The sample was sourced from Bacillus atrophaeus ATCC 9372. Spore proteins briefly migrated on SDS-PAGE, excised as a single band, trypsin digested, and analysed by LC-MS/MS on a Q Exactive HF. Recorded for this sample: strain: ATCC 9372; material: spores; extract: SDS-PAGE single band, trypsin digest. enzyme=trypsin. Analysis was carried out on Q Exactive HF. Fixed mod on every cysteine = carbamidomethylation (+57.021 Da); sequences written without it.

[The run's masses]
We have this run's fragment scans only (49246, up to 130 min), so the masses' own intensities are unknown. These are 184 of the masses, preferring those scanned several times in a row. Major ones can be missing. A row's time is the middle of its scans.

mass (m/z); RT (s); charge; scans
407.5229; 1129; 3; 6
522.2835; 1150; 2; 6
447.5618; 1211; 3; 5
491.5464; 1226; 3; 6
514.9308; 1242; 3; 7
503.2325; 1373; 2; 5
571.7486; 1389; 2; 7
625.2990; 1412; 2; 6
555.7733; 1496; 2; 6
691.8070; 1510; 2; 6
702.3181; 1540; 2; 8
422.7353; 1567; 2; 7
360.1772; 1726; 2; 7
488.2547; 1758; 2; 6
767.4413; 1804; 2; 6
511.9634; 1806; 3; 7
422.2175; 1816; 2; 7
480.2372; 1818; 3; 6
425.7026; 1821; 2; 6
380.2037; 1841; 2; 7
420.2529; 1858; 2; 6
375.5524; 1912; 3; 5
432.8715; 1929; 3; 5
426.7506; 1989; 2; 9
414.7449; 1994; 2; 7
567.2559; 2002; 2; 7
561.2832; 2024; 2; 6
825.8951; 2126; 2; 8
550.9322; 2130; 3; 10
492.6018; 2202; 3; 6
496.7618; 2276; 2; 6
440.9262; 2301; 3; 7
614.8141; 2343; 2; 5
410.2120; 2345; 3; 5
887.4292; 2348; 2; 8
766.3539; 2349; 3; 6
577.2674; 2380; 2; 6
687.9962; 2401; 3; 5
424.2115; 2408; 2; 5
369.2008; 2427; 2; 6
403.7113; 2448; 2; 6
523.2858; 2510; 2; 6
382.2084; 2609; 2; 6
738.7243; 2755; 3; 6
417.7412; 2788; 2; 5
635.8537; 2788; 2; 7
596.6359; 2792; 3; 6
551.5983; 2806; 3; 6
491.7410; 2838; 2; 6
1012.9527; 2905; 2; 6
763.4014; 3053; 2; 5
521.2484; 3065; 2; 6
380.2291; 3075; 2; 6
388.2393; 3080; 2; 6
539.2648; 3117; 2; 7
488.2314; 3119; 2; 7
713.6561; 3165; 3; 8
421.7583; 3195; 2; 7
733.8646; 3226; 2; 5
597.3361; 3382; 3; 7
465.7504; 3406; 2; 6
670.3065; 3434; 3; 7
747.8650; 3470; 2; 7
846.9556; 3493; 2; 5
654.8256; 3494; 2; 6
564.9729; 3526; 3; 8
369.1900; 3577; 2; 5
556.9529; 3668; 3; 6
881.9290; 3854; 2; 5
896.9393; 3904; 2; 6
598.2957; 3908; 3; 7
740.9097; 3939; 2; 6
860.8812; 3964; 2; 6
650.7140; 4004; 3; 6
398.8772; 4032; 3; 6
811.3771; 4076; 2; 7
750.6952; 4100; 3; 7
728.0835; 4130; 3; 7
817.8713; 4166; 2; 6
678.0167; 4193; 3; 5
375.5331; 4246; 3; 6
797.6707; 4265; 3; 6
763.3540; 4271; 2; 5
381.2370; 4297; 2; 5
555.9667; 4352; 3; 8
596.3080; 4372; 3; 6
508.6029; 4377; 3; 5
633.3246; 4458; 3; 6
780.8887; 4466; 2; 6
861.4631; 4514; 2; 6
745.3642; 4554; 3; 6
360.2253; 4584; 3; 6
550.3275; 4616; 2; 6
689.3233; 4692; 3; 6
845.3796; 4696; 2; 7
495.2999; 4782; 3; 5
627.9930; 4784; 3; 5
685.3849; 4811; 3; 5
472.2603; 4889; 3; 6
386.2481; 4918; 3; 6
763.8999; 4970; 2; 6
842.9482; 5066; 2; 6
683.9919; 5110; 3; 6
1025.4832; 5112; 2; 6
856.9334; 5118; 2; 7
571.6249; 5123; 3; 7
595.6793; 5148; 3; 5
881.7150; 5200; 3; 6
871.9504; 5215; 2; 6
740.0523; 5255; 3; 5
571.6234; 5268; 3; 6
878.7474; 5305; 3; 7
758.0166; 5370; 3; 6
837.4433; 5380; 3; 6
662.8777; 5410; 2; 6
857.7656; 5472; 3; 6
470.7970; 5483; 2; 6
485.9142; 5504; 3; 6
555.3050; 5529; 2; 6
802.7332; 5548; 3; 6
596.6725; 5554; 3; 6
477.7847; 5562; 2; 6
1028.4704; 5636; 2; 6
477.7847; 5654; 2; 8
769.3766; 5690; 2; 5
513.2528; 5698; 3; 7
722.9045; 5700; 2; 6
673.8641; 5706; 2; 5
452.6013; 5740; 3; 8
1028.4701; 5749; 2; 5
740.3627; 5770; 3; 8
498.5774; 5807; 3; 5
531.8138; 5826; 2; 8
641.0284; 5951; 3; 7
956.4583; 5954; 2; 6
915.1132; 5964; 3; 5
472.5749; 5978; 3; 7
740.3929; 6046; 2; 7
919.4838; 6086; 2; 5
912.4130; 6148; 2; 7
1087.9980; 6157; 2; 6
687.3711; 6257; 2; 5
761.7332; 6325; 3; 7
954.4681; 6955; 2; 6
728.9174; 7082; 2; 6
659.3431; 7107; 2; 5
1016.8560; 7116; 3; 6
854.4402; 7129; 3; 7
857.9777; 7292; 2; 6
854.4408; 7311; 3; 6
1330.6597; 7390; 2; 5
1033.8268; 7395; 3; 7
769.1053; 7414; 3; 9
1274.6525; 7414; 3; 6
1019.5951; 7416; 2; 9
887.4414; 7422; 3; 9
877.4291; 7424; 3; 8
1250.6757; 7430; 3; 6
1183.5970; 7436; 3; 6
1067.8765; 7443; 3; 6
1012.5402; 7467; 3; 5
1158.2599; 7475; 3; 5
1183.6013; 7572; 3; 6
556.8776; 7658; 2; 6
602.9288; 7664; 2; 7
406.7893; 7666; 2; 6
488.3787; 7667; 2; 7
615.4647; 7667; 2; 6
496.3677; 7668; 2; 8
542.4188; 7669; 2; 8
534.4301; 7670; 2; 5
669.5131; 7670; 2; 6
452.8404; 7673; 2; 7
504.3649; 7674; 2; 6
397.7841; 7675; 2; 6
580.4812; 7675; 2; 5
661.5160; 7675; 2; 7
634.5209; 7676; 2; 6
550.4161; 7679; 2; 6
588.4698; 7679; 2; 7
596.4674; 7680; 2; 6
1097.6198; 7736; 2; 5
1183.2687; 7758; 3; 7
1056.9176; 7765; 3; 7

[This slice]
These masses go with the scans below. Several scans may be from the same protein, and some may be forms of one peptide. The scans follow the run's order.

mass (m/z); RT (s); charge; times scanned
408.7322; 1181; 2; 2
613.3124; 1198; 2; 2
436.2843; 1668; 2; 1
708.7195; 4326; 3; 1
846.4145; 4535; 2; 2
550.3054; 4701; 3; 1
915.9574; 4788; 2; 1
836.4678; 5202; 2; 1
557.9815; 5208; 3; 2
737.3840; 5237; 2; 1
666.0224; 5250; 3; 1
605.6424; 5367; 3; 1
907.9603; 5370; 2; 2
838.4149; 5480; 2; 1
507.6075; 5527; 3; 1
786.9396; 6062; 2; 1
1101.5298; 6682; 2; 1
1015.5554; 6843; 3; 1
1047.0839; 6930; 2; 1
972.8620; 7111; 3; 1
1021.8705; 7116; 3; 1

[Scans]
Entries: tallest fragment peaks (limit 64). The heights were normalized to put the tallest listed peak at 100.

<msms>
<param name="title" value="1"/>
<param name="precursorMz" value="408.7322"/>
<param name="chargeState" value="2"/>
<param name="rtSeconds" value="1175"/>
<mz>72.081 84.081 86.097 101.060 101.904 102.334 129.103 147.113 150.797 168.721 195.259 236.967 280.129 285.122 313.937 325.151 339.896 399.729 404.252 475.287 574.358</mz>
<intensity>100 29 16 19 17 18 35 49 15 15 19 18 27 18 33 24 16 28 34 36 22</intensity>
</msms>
Identified fragments:
72.081	V immonium
84.081	K-NH3 immonium
129.103	y1-H2O
147.113	y1
325.151	b3-NH3
399.729	prec-H2O^2
404.252	y4
475.287	y5
574.358	y6
First choice: QNVASAVK (confident, 99%)

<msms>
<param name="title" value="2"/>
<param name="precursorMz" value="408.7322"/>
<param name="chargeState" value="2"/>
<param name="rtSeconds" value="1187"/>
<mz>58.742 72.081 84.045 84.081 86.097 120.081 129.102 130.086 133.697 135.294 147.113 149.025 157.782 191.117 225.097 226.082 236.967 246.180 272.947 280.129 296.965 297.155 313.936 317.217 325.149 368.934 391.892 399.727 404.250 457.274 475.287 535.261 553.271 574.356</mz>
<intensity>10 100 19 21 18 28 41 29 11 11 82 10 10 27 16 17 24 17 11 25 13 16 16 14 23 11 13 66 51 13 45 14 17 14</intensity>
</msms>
Same precursor as scan 1 and at about the same time. Recurring here: that scan's y1, y4, y5 and y6.
Identified fragments:
72.081	V immonium
84.045	Q-NH3 immonium
84.081	K-NH3 immonium
129.102	y1-H2O
130.086	y1-NH3
147.113	y1
225.097	b2-H2O
226.082	b2-NH3
246.180	y2
317.217	y3
325.149	b3-NH3
399.727	prec-H2O^2
404.250	y4
457.274	y5-H2O
475.287	y5
553.271	b6-H2O
574.356	y6
First choice: QNVASAVK (confident, 99%)

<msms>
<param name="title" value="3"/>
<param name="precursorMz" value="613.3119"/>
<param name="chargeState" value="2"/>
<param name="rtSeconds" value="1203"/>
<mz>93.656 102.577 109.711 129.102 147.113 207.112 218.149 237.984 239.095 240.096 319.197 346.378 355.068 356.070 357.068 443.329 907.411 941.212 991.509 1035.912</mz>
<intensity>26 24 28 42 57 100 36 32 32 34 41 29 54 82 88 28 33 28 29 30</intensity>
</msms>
Identified fragments:
129.102	y1-H2O
147.113	y1
207.112	a2
218.149	y2
319.197	y3
907.411	b8
991.509	y9
First choice: SFSSNREVTAK (fairly confident, 85%) / something unlisted (doubtful, 15%)

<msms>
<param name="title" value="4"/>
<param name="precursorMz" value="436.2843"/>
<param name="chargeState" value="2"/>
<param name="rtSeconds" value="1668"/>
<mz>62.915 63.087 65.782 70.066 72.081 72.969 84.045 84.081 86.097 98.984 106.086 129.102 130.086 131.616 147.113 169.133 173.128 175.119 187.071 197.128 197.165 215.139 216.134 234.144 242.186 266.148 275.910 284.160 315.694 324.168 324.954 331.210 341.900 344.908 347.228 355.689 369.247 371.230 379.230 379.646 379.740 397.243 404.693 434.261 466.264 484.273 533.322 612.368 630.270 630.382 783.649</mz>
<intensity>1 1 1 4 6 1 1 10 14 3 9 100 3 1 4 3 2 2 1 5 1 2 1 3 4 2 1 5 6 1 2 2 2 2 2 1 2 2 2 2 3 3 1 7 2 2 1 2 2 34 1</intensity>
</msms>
Identified fragments:
70.066	P immonium
72.081	V immonium
84.081	K-NH3 immonium
86.097	L/I immonium
129.102	y1-H2O
130.086	y1-NH3
147.113	y1
216.134	y2-H2O
234.144	y2
242.186	b2
266.148	int PVS-H2O
284.160	int PVS
315.694	y6^2
347.228	y3
371.230	y7-NH3^2
379.740	y7^2
397.243	int PVSL
434.261	y4
484.273	int PVSLS
533.322	y5
612.368	y6-H2O
630.382	y6
First choice: IKPVSLSK (confident, 99%)

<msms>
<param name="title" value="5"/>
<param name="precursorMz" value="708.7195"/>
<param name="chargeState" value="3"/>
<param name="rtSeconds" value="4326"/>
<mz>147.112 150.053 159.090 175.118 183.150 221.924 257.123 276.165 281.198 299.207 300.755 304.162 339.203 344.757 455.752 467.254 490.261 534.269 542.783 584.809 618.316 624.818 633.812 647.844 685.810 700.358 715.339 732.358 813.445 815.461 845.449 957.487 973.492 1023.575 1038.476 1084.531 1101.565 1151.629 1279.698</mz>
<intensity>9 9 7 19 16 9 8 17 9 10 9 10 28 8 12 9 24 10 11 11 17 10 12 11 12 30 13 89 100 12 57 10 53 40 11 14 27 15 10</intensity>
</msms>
Identified fragments:
175.118	y1
257.123	int QQ
281.198	b3-H2O
299.207	b3
304.162	y2
339.203	int PLQ
455.752	b9^2
490.261	y4
618.316	y5
647.844	y11-NH3^2
700.358	b7
715.339	y6-NH3
732.358	y6
813.445	b8
845.449	y7
973.492	y8
1023.575	b10
1084.531	y9-NH3
1101.565	y9
1151.629	b11
1279.698	b12
First choice: KAVTQGDIPLQQINQSVER (confident, 99%)

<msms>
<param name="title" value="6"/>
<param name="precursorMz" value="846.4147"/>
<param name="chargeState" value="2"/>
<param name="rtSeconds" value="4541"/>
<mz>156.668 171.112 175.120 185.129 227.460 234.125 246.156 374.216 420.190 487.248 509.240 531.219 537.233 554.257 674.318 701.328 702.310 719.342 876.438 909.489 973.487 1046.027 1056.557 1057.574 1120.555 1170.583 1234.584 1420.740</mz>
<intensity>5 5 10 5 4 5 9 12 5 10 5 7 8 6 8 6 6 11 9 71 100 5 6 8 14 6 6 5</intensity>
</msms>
Identified fragments:
171.112	b2
175.120	y1
185.129	int AL
246.156	y2
374.216	y4
420.190	int GTNF
487.248	y10^2
554.257	b6-H2O
701.328	b7-H2O
702.310	b7-NH3
719.342	b7
876.438	y9
909.489	y10-CH4SO
973.487	y10
1056.557	y11-CH4SO
1120.555	y11
1234.584	y12
First choice: LGEGTNFPGNM[+15.9949]ALGAAR (confident, 99%)

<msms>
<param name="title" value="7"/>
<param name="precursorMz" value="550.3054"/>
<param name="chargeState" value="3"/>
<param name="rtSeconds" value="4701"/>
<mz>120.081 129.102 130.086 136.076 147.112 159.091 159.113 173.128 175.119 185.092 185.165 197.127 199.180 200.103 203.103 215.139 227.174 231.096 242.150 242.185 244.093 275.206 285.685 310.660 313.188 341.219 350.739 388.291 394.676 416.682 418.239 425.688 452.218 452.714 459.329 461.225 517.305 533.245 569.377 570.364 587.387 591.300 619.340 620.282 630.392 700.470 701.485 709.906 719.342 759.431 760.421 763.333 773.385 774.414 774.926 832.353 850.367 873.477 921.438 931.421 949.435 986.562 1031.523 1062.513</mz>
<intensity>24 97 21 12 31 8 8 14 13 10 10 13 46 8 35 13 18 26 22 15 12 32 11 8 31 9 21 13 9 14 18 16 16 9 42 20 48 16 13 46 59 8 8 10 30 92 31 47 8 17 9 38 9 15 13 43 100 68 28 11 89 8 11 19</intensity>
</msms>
Identified fragments:
120.081	F immonium
129.102	y1-H2O
130.086	y1-NH3
147.112	y1
200.103	int QA
203.103	a2
231.096	b2
242.150	int LQ
242.185	int LK
244.093	int EN
275.206	y2
285.685	y5-NH3^2
313.188	int LQA
341.219	int VLQ
350.739	y6^2
388.291	y3
416.682	b7-H2O^2
425.688	b7^2
459.329	y4
533.245	int NRFD
570.364	y5-NH3
587.387	y5
700.470	y6
709.906	y12^2
763.333	b6
832.353	b7-H2O
850.367	b7
921.438	a8
931.421	b8-H2O
949.435	b8
1062.513	b9
First choice: TENRFDSVLQALKK (confident, 99%)

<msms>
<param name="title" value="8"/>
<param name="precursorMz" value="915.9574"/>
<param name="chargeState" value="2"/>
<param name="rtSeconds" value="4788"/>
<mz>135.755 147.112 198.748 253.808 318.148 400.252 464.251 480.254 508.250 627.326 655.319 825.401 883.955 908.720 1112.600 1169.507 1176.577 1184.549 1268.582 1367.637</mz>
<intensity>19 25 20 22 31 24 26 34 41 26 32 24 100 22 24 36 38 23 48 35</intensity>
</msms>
Identified fragments:
147.112	y1
318.148	int VM[+15.9949]A
400.252	y4-CH4SO
464.251	y4
480.254	a5
508.250	b5
655.319	b6
883.955	prec-CH4SO^2
1169.507	b11
1176.577	y11
1268.582	b12
1367.637	b13
First choice: AIADHFGQEEAVVM[+15.9949]AVK (fairly confident, 90%)

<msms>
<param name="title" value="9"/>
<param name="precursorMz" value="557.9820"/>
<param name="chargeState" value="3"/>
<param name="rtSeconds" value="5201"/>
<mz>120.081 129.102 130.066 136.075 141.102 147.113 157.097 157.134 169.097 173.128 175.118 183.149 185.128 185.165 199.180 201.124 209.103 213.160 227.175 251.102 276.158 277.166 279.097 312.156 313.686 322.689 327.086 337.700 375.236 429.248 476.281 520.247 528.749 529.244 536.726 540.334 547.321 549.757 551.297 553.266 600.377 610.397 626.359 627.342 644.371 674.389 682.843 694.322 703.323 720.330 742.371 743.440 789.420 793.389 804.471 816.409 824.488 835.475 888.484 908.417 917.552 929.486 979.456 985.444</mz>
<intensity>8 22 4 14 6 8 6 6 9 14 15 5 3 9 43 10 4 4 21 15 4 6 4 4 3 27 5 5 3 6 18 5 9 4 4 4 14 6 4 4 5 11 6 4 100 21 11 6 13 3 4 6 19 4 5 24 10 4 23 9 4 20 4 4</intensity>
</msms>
Identified fragments:
175.118	y1
313.686	y6-H2O^2
322.689	y6^2
375.236	y3
476.281	y4
547.321	y5
626.359	y6-H2O
627.342	y6-NH3
644.371	y6
703.323	b7
743.440	y7
816.409	b8
929.486	b9
First choice: SKLDGSDILVPATLSR (confident, 98%)

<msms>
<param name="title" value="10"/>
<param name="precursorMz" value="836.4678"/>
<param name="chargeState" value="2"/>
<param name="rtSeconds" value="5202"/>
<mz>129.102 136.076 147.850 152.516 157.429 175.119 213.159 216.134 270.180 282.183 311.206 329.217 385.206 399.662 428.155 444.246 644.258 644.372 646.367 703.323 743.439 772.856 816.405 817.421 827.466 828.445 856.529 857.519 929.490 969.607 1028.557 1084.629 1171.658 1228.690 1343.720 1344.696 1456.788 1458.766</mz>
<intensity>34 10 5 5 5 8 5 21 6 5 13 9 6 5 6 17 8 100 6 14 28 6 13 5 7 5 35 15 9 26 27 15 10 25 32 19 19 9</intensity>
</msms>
The same neutral mass as scan 9, at another charge and at about the same time. Recurring here: that scan's b7, b8, b9, y1, y6 and y7.
Identified fragments:
175.119	y1
213.159	int LV
216.134	b2
311.206	b3-H2O
329.217	b3
444.246	b4
644.372	y6
703.323	b7
743.439	y7
816.405	b8
827.466	prec-H2O^2
856.529	y8
929.490	b9
969.607	y9
1028.557	b10
1084.629	y10
1171.658	y11
1228.690	y12
1343.720	y13
1456.788	y14
First choice: SKLDGSDILVPATLSR (confident, 99%)

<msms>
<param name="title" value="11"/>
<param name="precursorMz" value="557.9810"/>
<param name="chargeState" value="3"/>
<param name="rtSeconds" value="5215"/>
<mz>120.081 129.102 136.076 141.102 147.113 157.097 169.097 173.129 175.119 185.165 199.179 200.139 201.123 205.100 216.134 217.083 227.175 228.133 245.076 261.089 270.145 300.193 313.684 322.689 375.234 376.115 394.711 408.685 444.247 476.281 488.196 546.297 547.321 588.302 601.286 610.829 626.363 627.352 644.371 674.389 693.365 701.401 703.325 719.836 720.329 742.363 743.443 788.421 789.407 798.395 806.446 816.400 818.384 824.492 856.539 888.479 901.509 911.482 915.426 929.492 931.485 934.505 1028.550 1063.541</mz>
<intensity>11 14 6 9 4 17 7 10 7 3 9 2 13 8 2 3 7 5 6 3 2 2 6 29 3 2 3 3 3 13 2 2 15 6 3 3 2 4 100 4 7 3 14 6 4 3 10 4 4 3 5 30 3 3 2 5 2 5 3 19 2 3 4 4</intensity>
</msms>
Same neutral mass as scan 10, at another charge and at about the same time. The peaks in common include scan 10's b4, b7, b8, b9, b10, y1, y6 and y7.
Identified fragments:
141.102	int PA-CO
169.097	int PA
173.129	int LS-CO
175.119	y1
199.179	int IL-CO
201.123	int LS
216.134	b2
227.175	int IL
270.145	int PAT
313.684	y6-H2O^2
322.689	y6^2
375.234	y3
444.247	b4
476.281	y4
547.321	y5
588.302	b6
626.363	y6-H2O
627.352	y6-NH3
644.371	y6
703.325	b7
743.443	y7
798.395	b8-H2O
816.400	b8
911.482	b9-H2O
929.492	b9
1028.550	b10
First choice: SKLDGSDILVPATLSR (confident, 99%)

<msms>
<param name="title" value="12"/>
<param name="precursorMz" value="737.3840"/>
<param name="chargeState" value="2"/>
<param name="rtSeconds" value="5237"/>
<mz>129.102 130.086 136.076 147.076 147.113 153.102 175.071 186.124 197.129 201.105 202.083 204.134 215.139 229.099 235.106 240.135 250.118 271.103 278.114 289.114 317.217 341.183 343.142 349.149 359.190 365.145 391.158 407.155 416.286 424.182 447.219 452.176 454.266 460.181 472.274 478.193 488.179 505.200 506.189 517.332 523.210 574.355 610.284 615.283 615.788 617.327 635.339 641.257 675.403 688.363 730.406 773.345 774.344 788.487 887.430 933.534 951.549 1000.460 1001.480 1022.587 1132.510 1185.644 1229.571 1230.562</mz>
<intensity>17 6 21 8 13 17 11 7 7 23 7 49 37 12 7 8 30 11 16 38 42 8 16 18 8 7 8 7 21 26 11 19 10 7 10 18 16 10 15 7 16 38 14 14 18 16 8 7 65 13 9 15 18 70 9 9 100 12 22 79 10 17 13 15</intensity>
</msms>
Identified fragments:
129.102	y1-H2O
130.086	y1-NH3
136.076	Y immonium
147.076	a2
147.113	y1
175.071	b2
186.124	y2-H2O
197.129	int LT-H2O
202.083	int SN
204.134	y2
215.139	int LT
235.106	int YA
250.118	int NY-CO
271.103	b3-H2O
278.114	int NY
289.114	b3
317.217	y3
349.149	int NYA
359.190	int TGTV
365.145	int SNY
416.286	y4
424.182	a4
452.176	b4
505.200	b5-H2O
506.189	b5-NH3
517.332	y5
523.210	b5
574.355	y6
675.403	y7
788.487	y8
933.534	y9-H2O
951.549	y9
1022.587	y10
1185.644	y11
First choice: SSNYAYLTGTVIGK (confident, 99%)

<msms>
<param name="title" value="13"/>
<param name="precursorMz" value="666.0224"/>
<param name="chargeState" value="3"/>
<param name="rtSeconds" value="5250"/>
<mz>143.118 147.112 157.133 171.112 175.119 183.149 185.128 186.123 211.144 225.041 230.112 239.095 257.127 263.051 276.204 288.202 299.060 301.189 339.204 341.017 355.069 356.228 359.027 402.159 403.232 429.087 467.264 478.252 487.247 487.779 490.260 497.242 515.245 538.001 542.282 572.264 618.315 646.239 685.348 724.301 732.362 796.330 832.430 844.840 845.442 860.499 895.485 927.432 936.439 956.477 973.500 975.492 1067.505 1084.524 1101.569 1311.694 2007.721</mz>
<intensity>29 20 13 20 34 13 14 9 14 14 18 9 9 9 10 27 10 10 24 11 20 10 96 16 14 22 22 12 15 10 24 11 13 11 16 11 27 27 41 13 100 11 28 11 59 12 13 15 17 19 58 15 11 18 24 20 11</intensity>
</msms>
Compared with scan 5, the neutral mass is about 128.09 Da lighter. The peaks in common include scan 5's y1, y4, y5, y6, y7, y8 and y9. Moved by the same mass: scan 5's b3 to 171.112 (b2 here), b7 to 572.264 (b6 here), b8 to 685.348 (b7 here), b10 to 895.485 (b9 here).
Identified fragments:
143.118	a2
171.112	b2
175.119	y1
183.149	int IP-CO
211.144	int IP
230.112	int TQ
339.204	int PLQ
402.159	int TQGD
403.232	y3
478.252	y8-H2O^2
490.260	y4
542.282	y9-H2O^2
572.264	b6
618.315	y5
685.348	b7
732.362	y6
845.442	y7
895.485	b9
956.477	y8-NH3
973.500	y8
1084.524	y9-NH3
1101.569	y9
1311.694	y11
First choice: AVTQGDIPLQQINQSVER (confident, 99%)

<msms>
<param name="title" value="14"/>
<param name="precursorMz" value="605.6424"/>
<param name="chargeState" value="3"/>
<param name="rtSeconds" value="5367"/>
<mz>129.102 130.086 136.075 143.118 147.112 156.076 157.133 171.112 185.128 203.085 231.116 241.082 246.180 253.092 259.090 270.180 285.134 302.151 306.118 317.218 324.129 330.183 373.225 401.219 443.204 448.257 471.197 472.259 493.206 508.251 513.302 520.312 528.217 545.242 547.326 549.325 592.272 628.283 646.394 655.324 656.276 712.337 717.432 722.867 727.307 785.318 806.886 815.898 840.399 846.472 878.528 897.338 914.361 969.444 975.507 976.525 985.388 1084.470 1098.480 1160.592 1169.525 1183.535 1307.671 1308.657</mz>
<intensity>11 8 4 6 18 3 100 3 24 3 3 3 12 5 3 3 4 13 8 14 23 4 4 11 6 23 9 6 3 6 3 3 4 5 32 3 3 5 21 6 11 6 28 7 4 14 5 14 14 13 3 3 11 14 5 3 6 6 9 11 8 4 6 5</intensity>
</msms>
Compared with scan 8, this peptide measures about 15.99 Da lighter. Shared peaks include scan 8's b5, b6, b11 and y1. Moved by the same mass: that scan's y4 to 448.257, y11 to 1160.592.
Identified fragments:
129.102	y1-H2O
130.086	y1-NH3
143.118	int AV-CO
147.112	y1
157.133	a2
171.112	int AV
185.128	b2
203.085	int MA
231.116	int VM
241.082	int EE-H2O
246.180	y2
253.092	int DH
259.090	int EE
270.180	int AVV
285.134	int HF
302.151	int VMA
317.218	y3
324.129	int ADH
330.183	int VVM
401.219	int AVVM
448.257	y4
471.197	int ADHF
508.251	b5
547.326	y5
646.394	y6
655.324	b6
712.337	b7
717.432	y7
722.867	y13^2
806.886	y15-H2O^2
815.898	y15^2
840.399	b8
846.472	y8
969.444	b9
975.507	y9
1098.480	b10
1160.592	y11
1169.525	b11
1307.671	y12
First choice: AIADHFGQEEAVVMAVK (confident, 99%)

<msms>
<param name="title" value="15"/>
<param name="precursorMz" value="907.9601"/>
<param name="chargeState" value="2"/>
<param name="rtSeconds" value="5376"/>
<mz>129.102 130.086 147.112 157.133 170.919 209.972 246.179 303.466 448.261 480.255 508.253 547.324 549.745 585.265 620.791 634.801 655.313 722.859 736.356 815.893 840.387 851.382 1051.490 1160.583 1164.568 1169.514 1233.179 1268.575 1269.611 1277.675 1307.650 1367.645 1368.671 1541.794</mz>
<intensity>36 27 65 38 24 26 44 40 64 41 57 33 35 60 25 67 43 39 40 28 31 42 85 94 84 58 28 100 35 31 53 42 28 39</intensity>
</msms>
Same neutral mass as scan 14, at another charge and at about the same time. Shared peaks include that scan's y1, y2, y4, y5, y11, y12, y13^2 and y15^2.
Identified fragments:
129.102	y1-H2O
130.086	y1-NH3
147.112	y1
157.133	a2
246.179	y2
448.261	y4
480.255	a5
508.253	b5
547.324	y5
549.745	b10^2
585.265	b11^2
634.801	b12^2
655.313	b6
722.859	y13^2
815.893	y15^2
840.387	b8
1160.583	y11
1169.514	b11
1268.575	b12
1307.650	y12
1367.645	b13
First choice: AIADHFGQEEAVVMAVK (confident, 99%)

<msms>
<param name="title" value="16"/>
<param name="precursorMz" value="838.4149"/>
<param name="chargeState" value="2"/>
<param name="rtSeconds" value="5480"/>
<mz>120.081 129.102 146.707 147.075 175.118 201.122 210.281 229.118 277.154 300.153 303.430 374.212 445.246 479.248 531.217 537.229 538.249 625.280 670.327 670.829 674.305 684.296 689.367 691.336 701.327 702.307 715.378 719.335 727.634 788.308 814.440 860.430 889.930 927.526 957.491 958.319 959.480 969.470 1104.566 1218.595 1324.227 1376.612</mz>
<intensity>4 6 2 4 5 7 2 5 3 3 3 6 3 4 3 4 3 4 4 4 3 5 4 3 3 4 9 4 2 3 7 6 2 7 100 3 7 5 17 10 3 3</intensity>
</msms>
Against scan 6, this peptide measures about 16.00 Da lighter. Recurring here: scan 6's b7, y1 and y4. Shifted by that mass, divided by the ion's charge: that scan's y9 to 860.430, y10 to 957.491, y10^2 to 479.248, y11 to 1104.566, y12 to 1218.595.
Identified fragments:
120.081	F immonium
175.118	y1
300.153	b3
374.212	y4
479.248	y10^2
689.367	y7
691.336	a7
701.327	b7-H2O
702.307	b7-NH3
719.335	b7
860.430	y9
957.491	y10
1104.566	y11
1218.595	y12
First choice: LGEGTNFPGNMALGAAR (confident, 99%)

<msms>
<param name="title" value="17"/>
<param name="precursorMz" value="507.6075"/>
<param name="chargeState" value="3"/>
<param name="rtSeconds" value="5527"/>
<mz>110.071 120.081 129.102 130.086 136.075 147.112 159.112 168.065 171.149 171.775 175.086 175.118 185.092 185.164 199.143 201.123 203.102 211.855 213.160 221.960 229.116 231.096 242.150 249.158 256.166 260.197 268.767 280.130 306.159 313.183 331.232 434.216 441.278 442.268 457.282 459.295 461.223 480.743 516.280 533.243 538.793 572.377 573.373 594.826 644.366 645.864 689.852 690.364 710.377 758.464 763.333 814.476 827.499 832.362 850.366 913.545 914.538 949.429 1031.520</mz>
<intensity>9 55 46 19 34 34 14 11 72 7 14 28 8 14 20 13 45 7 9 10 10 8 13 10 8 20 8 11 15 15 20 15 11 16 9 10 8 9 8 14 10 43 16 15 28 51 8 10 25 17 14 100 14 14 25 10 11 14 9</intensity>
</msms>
Against scan 7, this peptide measures about 128.09 Da lighter. Recurring here: scan 7's b2, b6, b7, b8 and y1. Shifted by that mass, divided by the ion's charge: that scan's y3 to 260.197 (y2 here), y4 to 331.232 (y3 here), y5 to 459.295 (y4 here), y6 to 572.377 (y5 here), y12^2 to 645.864 (y11^2 here).
Identified fragments:
120.081	F immonium
129.102	y1-H2O
130.086	y1-NH3
147.112	y1
203.102	a2
231.096	b2
260.197	y2
313.183	int LQA
331.232	y3
441.278	y4-H2O
442.268	y4-NH3
459.295	y4
533.243	int NRFD
572.377	y5
645.864	y11^2
710.377	y12^2
758.464	y7
763.333	b6
832.362	b7-H2O
850.366	b7
949.429	b8
First choice: TENRFDSVLQALK (confident, 99%)

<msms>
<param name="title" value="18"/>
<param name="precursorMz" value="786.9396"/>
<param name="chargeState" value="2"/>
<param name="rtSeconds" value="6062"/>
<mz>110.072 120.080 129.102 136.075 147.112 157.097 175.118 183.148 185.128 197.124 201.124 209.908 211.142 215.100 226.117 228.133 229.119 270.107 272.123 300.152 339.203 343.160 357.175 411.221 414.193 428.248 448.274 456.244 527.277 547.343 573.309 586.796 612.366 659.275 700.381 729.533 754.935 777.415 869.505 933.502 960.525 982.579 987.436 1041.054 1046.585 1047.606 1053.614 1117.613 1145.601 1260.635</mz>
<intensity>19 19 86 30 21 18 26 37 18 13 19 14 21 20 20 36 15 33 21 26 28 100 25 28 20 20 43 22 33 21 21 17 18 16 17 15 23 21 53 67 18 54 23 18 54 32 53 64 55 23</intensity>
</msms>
Identified fragments:
129.102	y1-H2O
147.112	y1
228.133	b3
272.123	int GVD
300.152	int DIA
339.203	int PAAV
343.160	b4
428.248	a5
448.274	y4
456.244	b5
527.277	b6
547.343	y5
754.935	prec-CH4SO^2
869.505	y9-CH4SO
933.502	y9
1046.585	y10
1117.613	y11
First choice: AGVDIALM[+15.9949]PAAVTSLK (confident, 99%)

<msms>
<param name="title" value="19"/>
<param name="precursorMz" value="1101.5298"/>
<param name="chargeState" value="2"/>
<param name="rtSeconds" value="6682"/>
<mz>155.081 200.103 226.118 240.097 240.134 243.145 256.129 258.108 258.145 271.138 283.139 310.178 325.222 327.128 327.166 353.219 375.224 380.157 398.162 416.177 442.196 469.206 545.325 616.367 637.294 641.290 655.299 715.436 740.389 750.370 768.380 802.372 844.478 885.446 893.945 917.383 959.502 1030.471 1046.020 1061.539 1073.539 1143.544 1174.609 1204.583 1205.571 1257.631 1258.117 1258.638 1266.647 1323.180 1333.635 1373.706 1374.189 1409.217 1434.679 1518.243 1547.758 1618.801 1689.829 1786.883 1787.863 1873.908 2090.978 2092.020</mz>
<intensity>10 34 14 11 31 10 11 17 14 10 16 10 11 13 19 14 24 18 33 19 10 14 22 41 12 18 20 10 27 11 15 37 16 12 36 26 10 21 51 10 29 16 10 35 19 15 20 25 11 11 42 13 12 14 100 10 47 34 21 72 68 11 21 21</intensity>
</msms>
Identified fragments:
200.103	int GAA
240.097	b3-H2O
240.134	int PAA
256.129	int ASP
258.108	b3
258.145	y2-H2O
327.166	int AASP
353.219	int PAAL
375.224	y3
398.162	b5-H2O
416.177	b5
545.325	y5
616.367	y6
637.294	b8-H2O
655.299	b8
715.436	y7
740.389	a9
750.370	b9-H2O
768.380	b9
844.478	y8
885.446	y17-NH3^2
893.945	y17^2
959.502	y9
1073.539	y10
1204.583	y11
1333.635	y12
1434.679	y13
1547.758	y14
1618.801	y15
1689.829	y16
1786.883	y17
1873.908	y18
First choice: EGAASPAALTEMNDEVAGLVEK (confident, 99%)

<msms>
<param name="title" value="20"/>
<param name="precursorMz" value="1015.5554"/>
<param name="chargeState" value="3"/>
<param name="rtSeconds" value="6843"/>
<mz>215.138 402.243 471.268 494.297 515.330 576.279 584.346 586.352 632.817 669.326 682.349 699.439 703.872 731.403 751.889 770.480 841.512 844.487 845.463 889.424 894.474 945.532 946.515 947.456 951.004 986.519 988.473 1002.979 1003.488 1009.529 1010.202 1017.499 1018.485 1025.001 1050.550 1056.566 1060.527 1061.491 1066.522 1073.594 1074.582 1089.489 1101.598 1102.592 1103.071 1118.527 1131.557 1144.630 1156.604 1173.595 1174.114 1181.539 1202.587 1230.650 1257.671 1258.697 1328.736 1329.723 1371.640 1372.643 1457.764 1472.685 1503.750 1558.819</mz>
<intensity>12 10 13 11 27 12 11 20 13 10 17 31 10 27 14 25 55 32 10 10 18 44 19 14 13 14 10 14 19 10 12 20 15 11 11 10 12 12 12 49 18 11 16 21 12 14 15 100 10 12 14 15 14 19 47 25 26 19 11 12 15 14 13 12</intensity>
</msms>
Identified fragments:
215.138	int TI
402.243	y3
515.330	y4
586.352	b6
699.439	b7
731.403	y6
770.480	b8
841.512	b9
844.487	y7
894.474	b17^2
945.532	y8
951.004	b18^2
1050.550	b20^2
1056.566	y9-NH3
1073.594	y9
1102.592	y19^2
1144.630	y10
1328.736	y12
1558.819	y14
First choice: KGSSILIAAPYKEQTEAIAQTITDLVQR (confident, 99%)

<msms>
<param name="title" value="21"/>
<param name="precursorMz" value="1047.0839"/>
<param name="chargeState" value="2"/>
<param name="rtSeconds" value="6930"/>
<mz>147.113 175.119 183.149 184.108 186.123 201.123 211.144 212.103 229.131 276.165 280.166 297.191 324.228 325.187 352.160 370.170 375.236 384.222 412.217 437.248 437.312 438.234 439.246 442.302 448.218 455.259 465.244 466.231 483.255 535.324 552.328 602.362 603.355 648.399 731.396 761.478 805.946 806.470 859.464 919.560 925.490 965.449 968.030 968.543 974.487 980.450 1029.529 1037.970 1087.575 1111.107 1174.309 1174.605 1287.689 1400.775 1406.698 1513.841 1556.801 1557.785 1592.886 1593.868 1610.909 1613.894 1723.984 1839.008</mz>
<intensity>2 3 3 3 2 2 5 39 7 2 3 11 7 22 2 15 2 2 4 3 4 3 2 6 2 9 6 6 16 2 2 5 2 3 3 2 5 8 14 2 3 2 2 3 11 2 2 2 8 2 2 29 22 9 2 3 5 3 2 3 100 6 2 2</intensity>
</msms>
Identified fragments:
175.119	y1
183.149	int IP-CO
184.108	int PN-CO
201.123	int LS
211.144	int IP
212.103	int PN
276.165	y2
324.228	int IPL
325.187	int PNI
352.160	b4-H2O
370.170	b4
375.236	y3
412.217	int SPNI
437.312	int IPLL
455.259	a5
465.244	b5-H2O
466.231	b5-NH3
483.255	b5
535.324	int PNIPL
602.362	y6
731.396	y7
805.946	y15^2
806.470	b8
859.464	y8
919.560	b9
968.030	y18^2
974.487	y9
1087.575	y10
1174.605	y11
1287.689	y12
1400.775	y13
1513.841	y14
1592.886	y15-H2O
1593.868	y15-NH3
1610.909	y15
1723.984	y16
First choice: ASPNIPLLLSIDQEGGIVTR (confident, 99%)

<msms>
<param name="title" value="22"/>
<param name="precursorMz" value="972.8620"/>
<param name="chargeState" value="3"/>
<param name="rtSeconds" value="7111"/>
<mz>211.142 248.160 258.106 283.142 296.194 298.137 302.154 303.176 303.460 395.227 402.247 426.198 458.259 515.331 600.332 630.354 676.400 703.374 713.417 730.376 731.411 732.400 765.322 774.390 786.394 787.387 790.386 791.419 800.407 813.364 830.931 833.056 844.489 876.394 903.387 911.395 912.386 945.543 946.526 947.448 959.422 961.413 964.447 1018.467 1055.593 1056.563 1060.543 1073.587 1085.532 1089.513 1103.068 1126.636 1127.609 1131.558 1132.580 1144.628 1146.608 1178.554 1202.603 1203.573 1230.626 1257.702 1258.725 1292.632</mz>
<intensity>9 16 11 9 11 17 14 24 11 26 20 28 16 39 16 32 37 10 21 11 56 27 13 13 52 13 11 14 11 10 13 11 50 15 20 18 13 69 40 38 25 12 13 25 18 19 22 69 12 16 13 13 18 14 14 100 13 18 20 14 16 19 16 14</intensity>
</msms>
Relative to scan 20, this peptide measures about 128.08 Da lighter. The peaks in common include scan 20's y3, y4, y6, y7, y8, y9 and y10. Shifted by that mass: scan 20's b9 to 713.417 (b8 here).
Identified fragments:
258.106	int EQ
303.176	y2
402.247	y3
458.259	b5
515.331	y4
630.354	y5
713.417	b8
731.411	y6
786.394	b15-NH3^2
844.489	y7
945.543	y8
1055.593	y9-H2O
1056.563	y9-NH3
1073.587	y9
1126.636	y10-H2O
1127.609	y10-NH3
1144.628	y10
1257.702	y11
First choice: GSSILIAAPYKEQTEAIAQTITDLVQR (fairly confident, 90%)

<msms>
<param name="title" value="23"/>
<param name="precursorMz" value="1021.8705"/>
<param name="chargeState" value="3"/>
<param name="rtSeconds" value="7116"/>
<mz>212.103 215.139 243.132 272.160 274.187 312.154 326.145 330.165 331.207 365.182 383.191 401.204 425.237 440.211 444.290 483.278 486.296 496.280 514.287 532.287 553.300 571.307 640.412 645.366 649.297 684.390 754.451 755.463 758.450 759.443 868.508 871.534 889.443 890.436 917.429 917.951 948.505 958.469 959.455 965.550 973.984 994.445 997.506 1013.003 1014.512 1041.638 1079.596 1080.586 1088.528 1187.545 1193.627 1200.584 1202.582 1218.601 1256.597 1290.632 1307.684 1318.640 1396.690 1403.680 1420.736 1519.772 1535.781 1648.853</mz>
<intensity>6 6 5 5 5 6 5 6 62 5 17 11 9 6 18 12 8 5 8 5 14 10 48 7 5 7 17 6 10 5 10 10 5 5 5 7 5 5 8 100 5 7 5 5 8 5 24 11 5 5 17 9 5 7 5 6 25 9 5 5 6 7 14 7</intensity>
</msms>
Identified fragments:
212.103	int NP
215.139	a2
243.132	b2
272.160	int LSA
274.187	y2
312.154	b3-H2O
326.145	int NNP
330.165	b3
331.207	y3
383.191	b4-H2O
401.204	b4
425.237	int PVLD
444.290	y4
483.278	y9^2
496.280	b5-H2O
514.287	b5
553.300	b6-H2O
571.307	b6
640.412	y6
684.390	b7
754.451	y7
868.508	y8
965.550	y9
1014.512	b10
1079.596	y10
1193.627	y11
1200.584	b12-H2O
1218.601	b12
1290.632	y12-NH3
1307.684	y12
1396.690	b14-H2O
1535.781	y14
1648.853	y15
First choice: ELSALGINTDFGPVLDINNNPNNPVIGVR picked at isotope +1 (confident, 99%)

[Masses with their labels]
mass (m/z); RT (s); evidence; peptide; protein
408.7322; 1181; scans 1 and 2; QNVASAVK; beta-N-acetylhexosaminidase (A0ABM5M3L6)
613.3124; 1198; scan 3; SFSSNREVTAK; beta-N-acetylhexosaminidase (A0ABM5M3L6)
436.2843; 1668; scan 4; IKPVSLSK; beta-N-acetylhexosaminidase (A0ABM5M3L6)
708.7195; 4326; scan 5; KAVTQGDIPLQQINQSVER; beta-N-acetylhexosaminidase (A0ABM5M3L6)
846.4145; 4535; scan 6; LGEGTNFPGNM[+15.9949]ALGAAR; beta-N-acetylhexosaminidase (A0ABM5M3L6)
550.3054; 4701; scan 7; TENRFDSVLQALKK; beta-N-acetylhexosaminidase (A0ABM5M3L6)
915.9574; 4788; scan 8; AIADHFGQEEAVVM[+15.9949]AVK; beta-N-acetylhexosaminidase (A0ABM5M3L6)
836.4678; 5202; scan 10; SKLDGSDILVPATLSR; beta-N-acetylhexosaminidase (A0ABM5M3L6)
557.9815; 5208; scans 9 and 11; SKLDGSDILVPATLSR; beta-N-acetylhexosaminidase (A0ABM5M3L6)
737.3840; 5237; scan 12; SSNYAYLTGTVIGK; beta-N-acetylhexosaminidase (A0ABM5M3L6)
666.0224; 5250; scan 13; AVTQGDIPLQQINQSVER; beta-N-acetylhexosaminidase (A0ABM5M3L6)
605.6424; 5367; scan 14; AIADHFGQEEAVVMAVK; beta-N-acetylhexosaminidase (A0ABM5M3L6)
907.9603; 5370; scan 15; AIADHFGQEEAVVMAVK; beta-N-acetylhexosaminidase (A0ABM5M3L6)
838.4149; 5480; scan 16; LGEGTNFPGNMALGAAR; beta-N-acetylhexosaminidase (A0ABM5M3L6)
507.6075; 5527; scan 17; TENRFDSVLQALK; beta-N-acetylhexosaminidase (A0ABM5M3L6)
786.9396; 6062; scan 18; AGVDIALM[+15.9949]PAAVTSLK; beta-N-acetylhexosaminidase (A0ABM5M3L6)
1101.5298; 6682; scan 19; EGAASPAALTEMNDEVAGLVEK; beta-N-acetylhexosaminidase (A0ABM5M3L6)
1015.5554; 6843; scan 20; KGSSILIAAPYKEQTEAIAQTITDLVQR; beta-N-acetylhexosaminidase (A0ABM5M3L6)
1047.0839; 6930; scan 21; ASPNIPLLLSIDQEGGIVTR; beta-N-acetylhexosaminidase (A0ABM5M3L6)
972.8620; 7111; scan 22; GSSILIAAPYKEQTEAIAQTITDLVQR; beta-N-acetylhexosaminidase (A0ABM5M3L6)
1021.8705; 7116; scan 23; ELSALGINTDFGPVLDINNNPNNPVIGVR picked at isotope +1; beta-N-acetylhexosaminidase (A0ABM5M3L6)

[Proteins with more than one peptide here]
- Scans 1, 2, 3, 4, 5, 6, 7, 8, 9, 10, 11, 12, 13, 14, 15, 16, 17, 18, 19, 20, 21, 22 and 23: 17 peptides of beta-N-acetylhexosaminidase (BATR1942_19470, A0ABM5M3L6). These scans cover residues 62-83, 112-202, 214-221, 283-298, 324-388, 451-478 and 481-488 of its 642 residues.